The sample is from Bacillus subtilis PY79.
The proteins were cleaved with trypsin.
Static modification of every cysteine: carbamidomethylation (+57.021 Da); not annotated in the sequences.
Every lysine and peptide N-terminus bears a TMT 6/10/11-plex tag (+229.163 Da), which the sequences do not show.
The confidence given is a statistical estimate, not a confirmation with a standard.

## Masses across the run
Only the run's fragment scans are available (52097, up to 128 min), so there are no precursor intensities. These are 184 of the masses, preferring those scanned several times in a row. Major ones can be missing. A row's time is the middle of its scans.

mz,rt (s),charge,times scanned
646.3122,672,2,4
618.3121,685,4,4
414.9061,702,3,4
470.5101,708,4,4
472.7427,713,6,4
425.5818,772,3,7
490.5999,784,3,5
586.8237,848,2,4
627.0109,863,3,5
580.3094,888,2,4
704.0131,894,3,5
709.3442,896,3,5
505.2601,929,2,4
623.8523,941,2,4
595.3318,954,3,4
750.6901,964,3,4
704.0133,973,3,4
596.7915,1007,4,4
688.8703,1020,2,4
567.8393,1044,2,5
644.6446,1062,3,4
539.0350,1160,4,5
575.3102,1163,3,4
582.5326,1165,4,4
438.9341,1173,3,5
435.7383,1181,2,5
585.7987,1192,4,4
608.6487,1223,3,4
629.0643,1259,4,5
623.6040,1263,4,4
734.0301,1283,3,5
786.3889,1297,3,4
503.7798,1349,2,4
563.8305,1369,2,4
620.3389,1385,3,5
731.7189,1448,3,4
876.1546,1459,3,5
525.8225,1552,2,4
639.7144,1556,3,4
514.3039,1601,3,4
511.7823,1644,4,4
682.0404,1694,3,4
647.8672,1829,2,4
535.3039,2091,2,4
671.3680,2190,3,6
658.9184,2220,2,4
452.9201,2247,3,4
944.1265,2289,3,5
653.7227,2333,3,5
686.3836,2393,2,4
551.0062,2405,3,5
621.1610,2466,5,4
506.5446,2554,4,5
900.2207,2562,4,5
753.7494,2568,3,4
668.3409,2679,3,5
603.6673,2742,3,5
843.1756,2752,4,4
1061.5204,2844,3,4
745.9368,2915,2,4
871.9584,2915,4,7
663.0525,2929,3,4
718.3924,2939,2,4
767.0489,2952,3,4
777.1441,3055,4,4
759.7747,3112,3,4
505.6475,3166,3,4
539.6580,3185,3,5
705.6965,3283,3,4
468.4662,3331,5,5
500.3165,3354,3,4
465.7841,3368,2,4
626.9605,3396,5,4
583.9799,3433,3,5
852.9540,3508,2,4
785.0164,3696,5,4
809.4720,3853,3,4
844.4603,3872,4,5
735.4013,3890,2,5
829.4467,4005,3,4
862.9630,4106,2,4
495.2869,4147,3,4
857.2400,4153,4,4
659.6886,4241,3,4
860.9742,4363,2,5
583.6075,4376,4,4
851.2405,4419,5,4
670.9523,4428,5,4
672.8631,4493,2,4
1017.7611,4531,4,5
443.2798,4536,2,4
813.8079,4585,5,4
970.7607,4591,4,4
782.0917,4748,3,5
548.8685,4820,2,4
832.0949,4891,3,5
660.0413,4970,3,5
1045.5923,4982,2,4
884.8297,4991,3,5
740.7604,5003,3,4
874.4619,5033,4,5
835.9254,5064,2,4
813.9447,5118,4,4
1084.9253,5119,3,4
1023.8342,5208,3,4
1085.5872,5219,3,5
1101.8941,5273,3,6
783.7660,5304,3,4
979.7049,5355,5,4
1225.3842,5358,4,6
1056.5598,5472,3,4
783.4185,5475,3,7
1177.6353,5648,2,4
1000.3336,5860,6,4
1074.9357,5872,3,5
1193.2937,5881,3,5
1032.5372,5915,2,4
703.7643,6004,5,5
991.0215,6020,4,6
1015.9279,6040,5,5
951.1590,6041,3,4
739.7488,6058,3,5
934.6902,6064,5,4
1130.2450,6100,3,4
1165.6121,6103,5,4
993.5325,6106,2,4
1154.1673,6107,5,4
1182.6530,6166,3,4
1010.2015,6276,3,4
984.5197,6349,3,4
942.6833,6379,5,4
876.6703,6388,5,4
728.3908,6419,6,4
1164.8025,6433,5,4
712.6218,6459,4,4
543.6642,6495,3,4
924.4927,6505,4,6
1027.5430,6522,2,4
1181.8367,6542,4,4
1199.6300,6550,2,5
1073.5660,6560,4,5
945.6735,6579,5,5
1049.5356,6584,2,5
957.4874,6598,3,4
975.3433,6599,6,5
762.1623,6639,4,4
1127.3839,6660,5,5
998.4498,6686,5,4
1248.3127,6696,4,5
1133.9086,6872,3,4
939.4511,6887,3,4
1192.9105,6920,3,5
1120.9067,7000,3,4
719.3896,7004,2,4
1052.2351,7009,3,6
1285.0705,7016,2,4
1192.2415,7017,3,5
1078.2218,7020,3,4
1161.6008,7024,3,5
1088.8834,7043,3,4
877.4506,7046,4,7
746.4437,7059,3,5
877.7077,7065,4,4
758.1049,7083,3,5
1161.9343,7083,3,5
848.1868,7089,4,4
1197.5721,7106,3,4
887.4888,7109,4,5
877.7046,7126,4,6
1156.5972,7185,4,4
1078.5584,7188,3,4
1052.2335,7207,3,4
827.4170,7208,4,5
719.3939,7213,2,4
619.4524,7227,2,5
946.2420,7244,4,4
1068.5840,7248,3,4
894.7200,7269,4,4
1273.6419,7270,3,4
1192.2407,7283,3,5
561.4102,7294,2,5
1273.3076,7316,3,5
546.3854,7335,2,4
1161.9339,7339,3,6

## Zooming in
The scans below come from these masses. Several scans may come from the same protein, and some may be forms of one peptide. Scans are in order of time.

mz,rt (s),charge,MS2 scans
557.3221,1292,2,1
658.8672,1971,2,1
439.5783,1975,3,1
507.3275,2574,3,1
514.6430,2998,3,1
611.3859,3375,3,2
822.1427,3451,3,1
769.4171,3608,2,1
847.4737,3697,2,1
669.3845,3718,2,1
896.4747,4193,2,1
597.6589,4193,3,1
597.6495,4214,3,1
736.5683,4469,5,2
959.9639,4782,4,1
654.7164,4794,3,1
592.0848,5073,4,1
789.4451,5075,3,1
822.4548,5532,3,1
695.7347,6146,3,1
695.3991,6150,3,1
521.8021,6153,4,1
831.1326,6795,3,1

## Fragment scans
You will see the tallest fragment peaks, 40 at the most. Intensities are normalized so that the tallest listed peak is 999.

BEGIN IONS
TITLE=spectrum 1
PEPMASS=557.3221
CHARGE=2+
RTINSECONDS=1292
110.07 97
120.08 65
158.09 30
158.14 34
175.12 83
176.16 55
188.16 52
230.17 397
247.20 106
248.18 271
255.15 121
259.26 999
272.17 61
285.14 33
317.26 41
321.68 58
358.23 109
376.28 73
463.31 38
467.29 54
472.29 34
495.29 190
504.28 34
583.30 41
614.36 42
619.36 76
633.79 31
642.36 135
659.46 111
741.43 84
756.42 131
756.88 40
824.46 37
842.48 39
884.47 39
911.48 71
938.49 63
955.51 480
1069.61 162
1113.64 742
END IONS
Best candidate: QHFVTPR
ID confidence: 0.99
Fragment assignments:
  1113.64 precursor+
  230.17 tag ion
  495.29 b2+
  642.36 b3+
  756.42 y6+
  255.15 y2-NH3+
  358.23 b1+
  110.07 imm. H
  741.43 b4+
  175.12 y1+
  619.36 y5+
  120.08 imm. F
  272.17 y2+
  467.29 a2+
  614.36 a3+
  842.48 b5+
  824.46 b5-H2O+
  472.29 y4+
  158.09 y1-NH3+

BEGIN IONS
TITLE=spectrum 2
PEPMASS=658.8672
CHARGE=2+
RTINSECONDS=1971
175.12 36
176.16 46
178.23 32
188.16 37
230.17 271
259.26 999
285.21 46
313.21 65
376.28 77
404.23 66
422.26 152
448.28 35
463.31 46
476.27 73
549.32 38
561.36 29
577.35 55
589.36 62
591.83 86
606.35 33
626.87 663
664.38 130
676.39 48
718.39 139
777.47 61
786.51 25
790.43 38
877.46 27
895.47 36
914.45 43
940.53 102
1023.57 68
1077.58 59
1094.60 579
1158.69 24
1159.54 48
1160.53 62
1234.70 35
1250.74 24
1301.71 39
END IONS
Best candidate: M[+15.9949]YLSNSK
ID confidence: 0.90
Fragment assignments:
  626.87 precursor-CH4SO++
  230.17 tag ion
  664.38 y4+
  940.53 y6+
  376.28 y1+
  476.27 b2-CH4SO+
  589.36 b3-CH4SO+
  777.47 y5+
  577.35 y3+
  676.39 b4-CH4SO+
  463.31 y2+
  790.43 b5-CH4SO+
  877.46 b6-CH4SO+

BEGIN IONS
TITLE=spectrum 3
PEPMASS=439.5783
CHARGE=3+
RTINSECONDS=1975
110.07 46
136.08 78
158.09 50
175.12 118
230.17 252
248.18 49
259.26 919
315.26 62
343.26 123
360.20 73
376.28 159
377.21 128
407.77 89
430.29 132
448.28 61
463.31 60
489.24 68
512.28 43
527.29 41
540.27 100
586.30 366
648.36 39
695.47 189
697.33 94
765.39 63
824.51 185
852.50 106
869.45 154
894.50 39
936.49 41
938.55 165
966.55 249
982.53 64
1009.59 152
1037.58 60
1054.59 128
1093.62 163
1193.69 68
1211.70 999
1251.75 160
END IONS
Best candidate: M[+15.9949]YLSNSK
ID confidence: 0.90
Fragment assignments:
  230.17 tag ion
  376.28 y1+
  377.21 b1+
  540.27 b2+
  136.08 imm. Y
  463.31 y2+
  512.28 a2+

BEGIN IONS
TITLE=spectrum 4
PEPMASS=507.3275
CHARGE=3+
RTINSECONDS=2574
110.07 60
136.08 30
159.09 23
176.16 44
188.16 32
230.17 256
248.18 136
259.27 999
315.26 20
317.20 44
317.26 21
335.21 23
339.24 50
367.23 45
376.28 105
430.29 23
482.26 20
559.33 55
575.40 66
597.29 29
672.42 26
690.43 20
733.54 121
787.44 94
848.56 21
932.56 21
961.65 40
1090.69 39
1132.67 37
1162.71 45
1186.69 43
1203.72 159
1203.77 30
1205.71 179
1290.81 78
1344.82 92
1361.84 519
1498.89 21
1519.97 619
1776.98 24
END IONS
Best candidate: SIEIDKK
ID confidence: 0.90
Fragment assignments:
  1519.97 precursor+
  230.17 tag ion
  733.54 y2+
  376.28 y1+
  787.44 b5+
  559.33 b3+
  317.20 b1+
  961.65 y4+
  1090.69 y5+
  1203.77 y6+
  672.42 b4+
  430.29 b2+
  848.56 y3+

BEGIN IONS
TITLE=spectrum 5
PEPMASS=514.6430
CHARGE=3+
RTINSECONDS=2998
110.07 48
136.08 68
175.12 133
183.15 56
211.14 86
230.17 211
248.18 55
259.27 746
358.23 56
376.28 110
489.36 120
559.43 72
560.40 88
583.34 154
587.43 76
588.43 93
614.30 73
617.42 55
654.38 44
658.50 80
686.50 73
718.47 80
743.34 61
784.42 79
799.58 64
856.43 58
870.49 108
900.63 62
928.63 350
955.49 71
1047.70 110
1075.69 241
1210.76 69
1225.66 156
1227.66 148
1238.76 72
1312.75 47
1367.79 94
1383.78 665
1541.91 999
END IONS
Best candidate: KVIEFYER
ID confidence: 0.99
Fragment assignments:
  1541.91 precursor+
  928.63 b4+
  1075.69 b5+
  230.17 tag ion
  175.12 y1+
  1047.70 a5+
  1367.79 b7+
  658.50 a2+
  587.43 b1+
  686.50 b2+
  614.30 y4+
  559.43 a1+
  1238.76 b6+
  955.49 y7+
  1210.76 a6+
  136.08 imm. Y
  799.58 b3+
  900.63 a4+
  743.34 y5+
  856.43 y6+

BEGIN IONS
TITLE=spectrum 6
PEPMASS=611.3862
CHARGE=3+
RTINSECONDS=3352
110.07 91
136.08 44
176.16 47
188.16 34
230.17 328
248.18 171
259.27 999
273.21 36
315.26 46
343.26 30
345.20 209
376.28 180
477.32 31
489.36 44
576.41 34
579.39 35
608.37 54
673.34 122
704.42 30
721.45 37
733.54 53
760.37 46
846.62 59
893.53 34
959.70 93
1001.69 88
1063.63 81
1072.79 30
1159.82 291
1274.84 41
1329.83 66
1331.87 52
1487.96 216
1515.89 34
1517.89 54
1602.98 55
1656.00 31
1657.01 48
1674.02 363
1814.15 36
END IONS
Best candidate: DVVDNTLIKK
ID confidence: 0.85
Fragment assignments:
  230.17 tag ion
  1487.96 y9+
  345.20 b1+
  376.28 y1+
  959.70 y4+
  846.62 y3+
  733.54 y2+
  579.39 y6-NH3++

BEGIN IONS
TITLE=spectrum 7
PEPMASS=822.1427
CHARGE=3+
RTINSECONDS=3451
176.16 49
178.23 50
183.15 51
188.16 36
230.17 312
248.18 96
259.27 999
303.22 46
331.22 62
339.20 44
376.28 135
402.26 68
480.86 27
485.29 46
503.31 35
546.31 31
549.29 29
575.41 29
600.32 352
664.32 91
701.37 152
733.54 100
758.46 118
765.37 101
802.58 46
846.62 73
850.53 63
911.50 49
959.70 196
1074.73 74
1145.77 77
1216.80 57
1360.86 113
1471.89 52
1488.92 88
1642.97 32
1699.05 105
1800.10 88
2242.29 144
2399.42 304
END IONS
Best candidate: no peptide assigned

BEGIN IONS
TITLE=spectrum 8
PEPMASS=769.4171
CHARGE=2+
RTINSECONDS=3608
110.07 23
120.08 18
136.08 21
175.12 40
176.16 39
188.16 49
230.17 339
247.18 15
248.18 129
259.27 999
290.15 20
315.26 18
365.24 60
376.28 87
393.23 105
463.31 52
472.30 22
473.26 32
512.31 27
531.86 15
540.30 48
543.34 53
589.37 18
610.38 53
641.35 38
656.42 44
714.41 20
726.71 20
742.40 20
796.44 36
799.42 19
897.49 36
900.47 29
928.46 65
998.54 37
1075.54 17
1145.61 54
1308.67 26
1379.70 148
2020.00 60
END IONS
Best candidate: YFTTGEFSK
ID confidence: 0.99
Fragment assignments:
  230.17 tag ion
  393.23 b1+
  376.28 y1+
  928.46 b6+
  365.24 a1+
  1145.61 y8+
  610.38 y3+
  463.31 y2+
  540.30 b2+
  641.35 b3+
  998.54 y7+
  796.44 y5+
  897.49 y6+
  900.47 a6+
  512.31 a2+
  136.08 imm. Y
  742.40 b4+
  714.41 a4+
  799.42 b5+
  120.08 imm. F
  1075.54 b7+

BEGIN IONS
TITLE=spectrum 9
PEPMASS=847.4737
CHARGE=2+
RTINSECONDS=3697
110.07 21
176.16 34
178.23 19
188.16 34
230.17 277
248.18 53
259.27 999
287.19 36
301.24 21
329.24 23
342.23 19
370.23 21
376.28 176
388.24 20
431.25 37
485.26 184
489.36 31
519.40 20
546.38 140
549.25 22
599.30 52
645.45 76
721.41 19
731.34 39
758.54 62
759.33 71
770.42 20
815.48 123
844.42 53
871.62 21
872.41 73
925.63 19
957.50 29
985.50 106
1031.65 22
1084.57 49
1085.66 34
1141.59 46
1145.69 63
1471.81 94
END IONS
Best candidate: GM[+15.9949]N[+0.9840]NCILVGIK
ID confidence: 0.99
Fragment assignments:
  230.17 tag ion
  485.26 b3-CH4SO+
  376.28 y1+
  546.38 y3+
  815.48 precursor-CH4SO++
  985.50 b7-CH4SO+
  645.45 y4+
  872.41 b6-CH4SO+
  759.33 b5-CH4SO+
  1145.69 y8+
  758.54 y5+
  599.30 b4-CH4SO+
  1084.57 b8-CH4SO+
  1141.59 b9-CH4SO+
  287.19 b1+
  489.36 y2+
  549.25 b3+
  1031.65 y7+
  370.23 b2-CH4SO+
  871.62 y6+

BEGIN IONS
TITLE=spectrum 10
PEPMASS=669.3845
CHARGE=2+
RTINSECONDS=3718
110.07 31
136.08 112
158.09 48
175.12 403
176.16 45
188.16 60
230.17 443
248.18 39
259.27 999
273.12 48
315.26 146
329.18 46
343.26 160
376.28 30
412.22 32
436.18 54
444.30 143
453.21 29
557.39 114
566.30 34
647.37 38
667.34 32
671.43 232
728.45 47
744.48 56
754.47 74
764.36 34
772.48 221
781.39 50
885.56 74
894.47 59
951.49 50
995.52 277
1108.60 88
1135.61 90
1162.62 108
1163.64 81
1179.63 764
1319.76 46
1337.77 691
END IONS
Best candidate: ITLNTLYDR
ID confidence: 0.99
Fragment assignments:
  1337.77 precursor+
  230.17 tag ion
  175.12 y1+
  995.52 y8+
  671.43 b4+
  772.48 b5+
  343.26 b1+
  315.26 a1+
  444.30 b2+
  557.39 b3+
  136.08 imm. Y
  754.47 b5-H2O+
  885.56 b6+
  894.47 y7+
  744.48 a5+
  436.18 y3-NH3+
  781.39 y6+
  273.12 y2-NH3+
  158.09 y1-NH3+
  329.18 internal TLN
  764.36 y6-NH3+
  566.30 y4+
  667.34 y5+
  453.21 y3+

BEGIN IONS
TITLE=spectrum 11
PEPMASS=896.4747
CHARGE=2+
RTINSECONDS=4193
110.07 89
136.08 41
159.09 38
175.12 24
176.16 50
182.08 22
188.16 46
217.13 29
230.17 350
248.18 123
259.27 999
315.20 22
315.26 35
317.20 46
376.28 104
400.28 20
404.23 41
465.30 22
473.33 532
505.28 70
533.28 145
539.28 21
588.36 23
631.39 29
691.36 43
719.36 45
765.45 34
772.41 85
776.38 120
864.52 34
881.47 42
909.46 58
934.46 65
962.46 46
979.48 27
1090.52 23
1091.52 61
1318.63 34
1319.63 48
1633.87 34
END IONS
Best candidate: SSEWGWQIDPK isolated at M+1
ID confidence: 0.90
Fragment assignments:
  473.33 y2+
  230.17 tag ion
  533.28 b3+
  776.38 b5+
  376.28 y1+
  505.28 a3+
  934.46 a6+
  1091.52 b7+ M+1
  1319.63 b9+ M+1
  962.46 b6+
  317.20 b1+
  719.36 b4+
  691.36 a4+
  404.23 b2+
  159.09 imm. W
  1318.63 b9+
  588.36 y3+
  1090.52 b7+

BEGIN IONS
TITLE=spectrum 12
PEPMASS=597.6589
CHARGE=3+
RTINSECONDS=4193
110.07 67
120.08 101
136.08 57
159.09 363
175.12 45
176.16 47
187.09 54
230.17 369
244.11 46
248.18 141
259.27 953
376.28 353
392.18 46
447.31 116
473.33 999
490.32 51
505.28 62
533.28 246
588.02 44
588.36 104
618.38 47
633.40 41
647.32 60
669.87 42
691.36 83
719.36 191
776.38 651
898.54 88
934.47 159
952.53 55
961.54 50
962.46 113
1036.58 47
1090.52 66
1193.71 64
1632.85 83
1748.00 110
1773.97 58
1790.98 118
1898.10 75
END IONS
Best candidate: SSEWGWQIDPK
ID confidence: 0.90
Fragment assignments:
  473.33 y2+
  776.38 b5+
  230.17 tag ion
  159.09 imm. W
  376.28 y1+
  533.28 b3+
  719.36 b4+
  934.47 a6+
  962.46 b6+
  588.36 y3+
  691.36 a4+
  1090.52 b7+
  505.28 a3+
  244.11 internal WG

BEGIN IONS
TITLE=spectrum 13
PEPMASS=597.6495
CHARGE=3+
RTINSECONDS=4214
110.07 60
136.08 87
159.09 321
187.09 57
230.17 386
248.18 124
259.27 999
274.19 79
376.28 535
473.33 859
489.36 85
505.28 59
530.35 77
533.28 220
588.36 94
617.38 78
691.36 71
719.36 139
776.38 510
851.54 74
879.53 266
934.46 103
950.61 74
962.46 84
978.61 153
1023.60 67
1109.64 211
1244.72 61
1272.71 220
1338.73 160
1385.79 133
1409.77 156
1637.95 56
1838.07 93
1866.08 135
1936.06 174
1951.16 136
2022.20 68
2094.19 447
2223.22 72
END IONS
The same precursor as scan 12 and at about the same time. Recurring here: that scan's b3+, b4+, b5+, b6+, y1+, y2+ and y3+.
Best candidate: SSEWGWQIDPK
ID confidence: 0.90
Fragment assignments:
  473.33 y2+
  376.28 y1+
  776.38 b5+
  230.17 tag ion
  159.09 imm. W
  533.28 b3+
  719.36 b4+
  934.46 a6+
  588.36 y3+
  962.46 b6+
  691.36 a4+
  505.28 a3+

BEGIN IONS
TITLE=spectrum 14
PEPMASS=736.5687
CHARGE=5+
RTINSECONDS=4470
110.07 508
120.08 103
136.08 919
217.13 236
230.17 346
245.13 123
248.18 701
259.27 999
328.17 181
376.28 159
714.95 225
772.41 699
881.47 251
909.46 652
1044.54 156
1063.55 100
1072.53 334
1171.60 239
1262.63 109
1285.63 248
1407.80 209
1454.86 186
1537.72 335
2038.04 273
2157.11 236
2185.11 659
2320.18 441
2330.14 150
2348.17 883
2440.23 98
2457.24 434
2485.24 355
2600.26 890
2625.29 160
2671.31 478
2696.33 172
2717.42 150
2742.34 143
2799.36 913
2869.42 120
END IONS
Best candidate: none found

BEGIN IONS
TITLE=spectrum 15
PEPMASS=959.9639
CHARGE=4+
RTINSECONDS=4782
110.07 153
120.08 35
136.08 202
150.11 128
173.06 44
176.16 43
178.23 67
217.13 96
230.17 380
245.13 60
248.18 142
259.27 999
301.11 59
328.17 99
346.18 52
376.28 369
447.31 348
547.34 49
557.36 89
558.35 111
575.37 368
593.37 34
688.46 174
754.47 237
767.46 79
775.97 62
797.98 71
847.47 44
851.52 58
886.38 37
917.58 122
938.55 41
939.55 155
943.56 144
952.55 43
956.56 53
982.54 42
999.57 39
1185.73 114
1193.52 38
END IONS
Best candidate: unassigned

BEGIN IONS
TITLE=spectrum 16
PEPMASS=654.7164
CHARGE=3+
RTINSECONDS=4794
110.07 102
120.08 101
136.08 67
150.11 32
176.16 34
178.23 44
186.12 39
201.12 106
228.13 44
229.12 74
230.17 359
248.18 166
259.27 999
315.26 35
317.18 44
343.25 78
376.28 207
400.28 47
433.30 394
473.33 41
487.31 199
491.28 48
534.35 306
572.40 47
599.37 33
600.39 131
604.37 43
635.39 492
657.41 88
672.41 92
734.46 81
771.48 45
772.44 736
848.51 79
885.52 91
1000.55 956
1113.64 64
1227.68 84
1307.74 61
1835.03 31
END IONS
Best candidate: LGSIGDIDINVTTGK isolated at M+1
ID confidence: 0.99
Fragment assignments:
  1000.55 b8+
  772.44 b6+
  635.39 y4+
  433.30 y2+
  230.17 tag ion
  534.35 y3+
  376.28 y1+
  487.31 b3+
  600.39 b4+
  201.12 internal SI
  885.52 b7+
  657.41 b5+
  1227.68 b10+
  734.46 y5+
  848.51 y6+
  343.25 b1+
  229.12 internal DI
  1113.64 b9+
  400.28 b2+
  572.40 a4+
  228.13 internal IN
  315.26 a1+

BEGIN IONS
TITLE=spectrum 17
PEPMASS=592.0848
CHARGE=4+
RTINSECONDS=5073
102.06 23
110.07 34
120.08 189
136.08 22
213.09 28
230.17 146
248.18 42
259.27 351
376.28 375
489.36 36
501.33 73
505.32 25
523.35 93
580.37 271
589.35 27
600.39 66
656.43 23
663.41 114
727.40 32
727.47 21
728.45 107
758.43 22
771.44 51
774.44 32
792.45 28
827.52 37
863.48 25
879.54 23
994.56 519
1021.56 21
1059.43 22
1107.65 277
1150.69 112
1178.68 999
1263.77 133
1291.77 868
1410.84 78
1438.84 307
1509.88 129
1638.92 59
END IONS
Best candidate: YKEDIALFAEM[+15.9949]GFK
ID confidence: 0.99
Fragment assignments:
  1178.68 b6+
  1291.77 b7+
  994.56 b4+
  376.28 y1+
  1438.84 b8+
  1107.65 b5+
  580.37 y3+
  120.08 imm. F
  230.17 tag ion
  1263.77 a7+
  1509.88 b9+
  663.41 y4-CH4SO+
  1150.69 a6+
  523.35 y2+
  1410.84 a8+
  1638.92 b10+
  727.40 y4+
  792.45 y5-CH4SO+
  863.48 y6-CH4SO+
  879.54 b3+
  102.06 imm. E
  136.08 imm. Y

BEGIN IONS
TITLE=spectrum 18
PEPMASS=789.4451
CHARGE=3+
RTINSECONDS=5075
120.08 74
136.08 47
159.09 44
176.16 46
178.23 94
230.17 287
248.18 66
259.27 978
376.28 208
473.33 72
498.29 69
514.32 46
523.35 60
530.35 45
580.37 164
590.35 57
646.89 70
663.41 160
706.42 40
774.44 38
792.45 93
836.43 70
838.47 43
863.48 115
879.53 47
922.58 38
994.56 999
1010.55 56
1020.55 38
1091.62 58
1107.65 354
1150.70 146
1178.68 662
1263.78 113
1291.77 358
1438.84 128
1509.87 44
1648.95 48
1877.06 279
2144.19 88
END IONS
Best candidate: YKEDIALFAEM[+15.9949]GFK isolated at M+1
ID confidence: 0.99
Fragment assignments:
  994.56 b4+
  1178.68 b6+
  1291.77 b7+
  1107.65 b5+
  230.17 tag ion
  376.28 y1+
  580.37 y3+
  663.41 y4-CH4SO+
  1150.70 a6+
  1438.84 b8+
  863.48 y6-CH4SO+
  1263.78 a7+
  792.45 y5-CH4SO+
  120.08 imm. F
  523.35 y2+
  1010.55 y7-CH4SO+
  136.08 imm. Y
  879.53 b3+
  1509.87 b9+

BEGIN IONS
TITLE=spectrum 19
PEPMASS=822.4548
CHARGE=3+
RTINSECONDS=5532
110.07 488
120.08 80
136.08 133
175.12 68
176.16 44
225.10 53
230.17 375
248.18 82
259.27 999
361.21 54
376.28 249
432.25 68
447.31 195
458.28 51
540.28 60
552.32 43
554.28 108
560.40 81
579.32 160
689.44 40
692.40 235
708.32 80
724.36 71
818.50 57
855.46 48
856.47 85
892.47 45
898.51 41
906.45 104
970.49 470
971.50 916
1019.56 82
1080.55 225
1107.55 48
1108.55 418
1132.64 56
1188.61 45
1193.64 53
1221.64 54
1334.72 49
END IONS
Best candidate: MAFLYDHILISDQEIAK
ID confidence: 0.99
Fragment assignments:
  110.07 imm. H
  970.49 b6+
  230.17 tag ion
  376.28 y1+
  692.40 b4+
  447.31 y2+
  579.32 b3+
  136.08 imm. Y
  554.28 b7++
  1019.56 y7+
  560.40 y3+
  120.08 imm. F
  432.25 b2+
  1132.64 y8+
  361.21 b1+
  1107.55 b7+
  855.46 b5+
  689.44 y4+

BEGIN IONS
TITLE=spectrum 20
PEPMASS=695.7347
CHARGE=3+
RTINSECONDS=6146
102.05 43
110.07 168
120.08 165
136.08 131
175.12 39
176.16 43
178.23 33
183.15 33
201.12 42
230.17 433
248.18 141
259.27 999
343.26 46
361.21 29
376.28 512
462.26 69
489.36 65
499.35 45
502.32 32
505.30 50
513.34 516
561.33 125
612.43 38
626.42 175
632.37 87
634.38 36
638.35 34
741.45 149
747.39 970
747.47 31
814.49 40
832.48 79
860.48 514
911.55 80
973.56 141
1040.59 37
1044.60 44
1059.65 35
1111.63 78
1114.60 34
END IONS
Best candidate: MTVADIIAEGLDIHK isolated at M+1
ID confidence: 0.99
Fragment assignments:
  747.39 b5+
  513.34 y2+
  860.48 b6+
  376.28 y1+
  230.17 tag ion
  626.42 y3+
  110.07 imm. H
  741.45 y4+
  973.56 b7+
  561.33 b3+
  632.37 b4+
  911.55 y6+
  832.48 a6+
  1111.63 y8+
  462.26 b2+
  1044.60 b8+
  102.05 imm. E
  201.12 internal TV
  1040.59 y7+
  361.21 b1+

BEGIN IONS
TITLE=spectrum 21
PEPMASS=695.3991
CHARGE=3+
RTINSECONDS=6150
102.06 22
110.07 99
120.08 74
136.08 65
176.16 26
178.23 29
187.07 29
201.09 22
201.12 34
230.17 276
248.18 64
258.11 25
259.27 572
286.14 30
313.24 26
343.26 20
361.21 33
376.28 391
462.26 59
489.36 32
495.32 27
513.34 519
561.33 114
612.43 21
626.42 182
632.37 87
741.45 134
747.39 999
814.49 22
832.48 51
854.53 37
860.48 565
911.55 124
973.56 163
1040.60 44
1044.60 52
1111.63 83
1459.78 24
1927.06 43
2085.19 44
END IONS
Best candidate: MTVADIIAEGLDIHK
ID confidence: 0.99
Fragment assignments:
  747.39 b5+
  860.48 b6+
  513.34 y2+
  376.28 y1+
  230.17 tag ion
  626.42 y3+
  973.56 b7+
  741.45 y4+
  911.55 y6+
  561.33 b3+
  110.07 imm. H
  632.37 b4+
  1111.63 y8+
  462.26 b2+
  1044.60 b8+
  832.48 a6+
  1040.60 y7+
  854.53 y5+
  201.12 internal TV
  361.21 b1+
  286.14 internal VAD
  187.07 internal AD
  495.32 y2-H2O+
  258.11 internal AEG
  201.09 internal AE
  102.06 imm. E

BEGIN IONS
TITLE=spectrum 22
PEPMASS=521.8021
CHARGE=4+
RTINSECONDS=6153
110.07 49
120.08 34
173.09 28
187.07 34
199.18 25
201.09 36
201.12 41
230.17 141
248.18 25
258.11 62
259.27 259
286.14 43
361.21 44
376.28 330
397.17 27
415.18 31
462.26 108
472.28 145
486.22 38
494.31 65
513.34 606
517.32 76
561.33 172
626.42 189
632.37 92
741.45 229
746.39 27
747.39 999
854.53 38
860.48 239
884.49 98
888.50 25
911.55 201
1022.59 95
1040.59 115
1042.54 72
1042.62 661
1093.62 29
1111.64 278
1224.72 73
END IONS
The same neutral mass as scan 21, in a different charge state and at about the same time. Recurring here: scan 21's y1+, y2+, y3+, y4+, y5+, y6+, y7+ and y8+.
Best candidate: MTVADIIAEGLDIHK
ID confidence: 0.99
Fragment assignments:
  747.39 b5+
  513.34 y2+
  376.28 y1+
  1111.64 y8+
  860.48 b6+
  741.45 y4+
  911.55 y6+
  626.42 y3+
  561.33 b3+
  230.17 tag ion
  1040.59 y7+
  462.26 b2+
  1022.59 y7-H2O+
  632.37 b4+
  1224.72 y9+
  258.11 internal AEG
  110.07 imm. H
  361.21 b1+
  286.14 internal VAD
  201.12 internal TV
  854.53 y5+
  201.09 internal AE
  187.07 internal AD
  415.18 internal EGLD
  1093.62 y8-H2O+
  173.09 internal AE-CO

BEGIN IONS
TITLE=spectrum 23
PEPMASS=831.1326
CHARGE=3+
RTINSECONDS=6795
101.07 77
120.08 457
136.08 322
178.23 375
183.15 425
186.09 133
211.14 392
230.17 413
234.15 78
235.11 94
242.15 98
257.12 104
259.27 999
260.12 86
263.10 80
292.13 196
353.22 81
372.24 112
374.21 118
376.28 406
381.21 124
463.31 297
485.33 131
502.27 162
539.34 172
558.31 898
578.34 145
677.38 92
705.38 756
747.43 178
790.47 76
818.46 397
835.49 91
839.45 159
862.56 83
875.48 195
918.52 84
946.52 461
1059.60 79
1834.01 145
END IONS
Best candidate: no confident match

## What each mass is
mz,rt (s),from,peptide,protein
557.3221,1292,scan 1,QHFVTPR,oppF
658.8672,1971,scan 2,M[+15.9949]YLSNSK,yhbB
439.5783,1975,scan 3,M[+15.9949]YLSNSK,yhbB
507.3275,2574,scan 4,SIEIDKK,bltR
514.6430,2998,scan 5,KVIEFYER,bglH
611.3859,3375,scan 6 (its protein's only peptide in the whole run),DVVDNTLIKK,Putative aliphatic sulfonates-binding protein (A0A0D1L7N5) (rests on one peptide)
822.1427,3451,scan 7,unlabelled,-
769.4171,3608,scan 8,YFTTGEFSK,bltR
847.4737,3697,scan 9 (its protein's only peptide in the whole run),GM[+15.9949]N[+0.9840]NCILVGIK,pyrR (rests on one peptide)
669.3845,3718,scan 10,ITLNTLYDR,bglH
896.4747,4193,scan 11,SSEWGWQIDPK isolated at M+1,bglH
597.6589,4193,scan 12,SSEWGWQIDPK,bglH
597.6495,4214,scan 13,SSEWGWQIDPK,bglH
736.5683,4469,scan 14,unlabelled,-
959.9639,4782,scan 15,unlabelled,-
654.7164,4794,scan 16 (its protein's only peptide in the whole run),LGSIGDIDINVTTGK isolated at M+1,ylmC (rests on one peptide)
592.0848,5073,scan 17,YKEDIALFAEM[+15.9949]GFK,bglH
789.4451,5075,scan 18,YKEDIALFAEM[+15.9949]GFK isolated at M+1,bglH
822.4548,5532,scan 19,MAFLYDHILISDQEIAK,yhbB
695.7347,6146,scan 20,MTVADIIAEGLDIHK isolated at M+1,oppF
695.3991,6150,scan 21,MTVADIIAEGLDIHK,oppF
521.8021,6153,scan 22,MTVADIIAEGLDIHK,oppF
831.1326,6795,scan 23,unlabelled,-

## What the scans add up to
- Scans 1, 20, 21 and 22: 2 peptides of Oligopeptide transport ATP-binding protein OppF (oppF, P24137). These scans cover residues 13-19 and 104-118 of its 305 residues.
- Scans 2, 3 and 19: 2 peptides of Uncharacterized protein YhbB (yhbB, O31589). These scans cover residues 103-119 and 220-226 of its 311 residues.
- Scans 4 and 8: 2 peptides of Multidrug-efflux transporter 2 regulator (bltR, P39842). These scans cover residues 8-16 and 91-97 of its 273 residues.
- Scans 5, 10, 11, 12, 13, 17 and 18: 4 peptides of Aryl-phospho-beta-D-glucosidase BglH (bglH, P40740). These scans cover residues 68-81, 147-154, 337-347 and 351-359 of its 469 residues.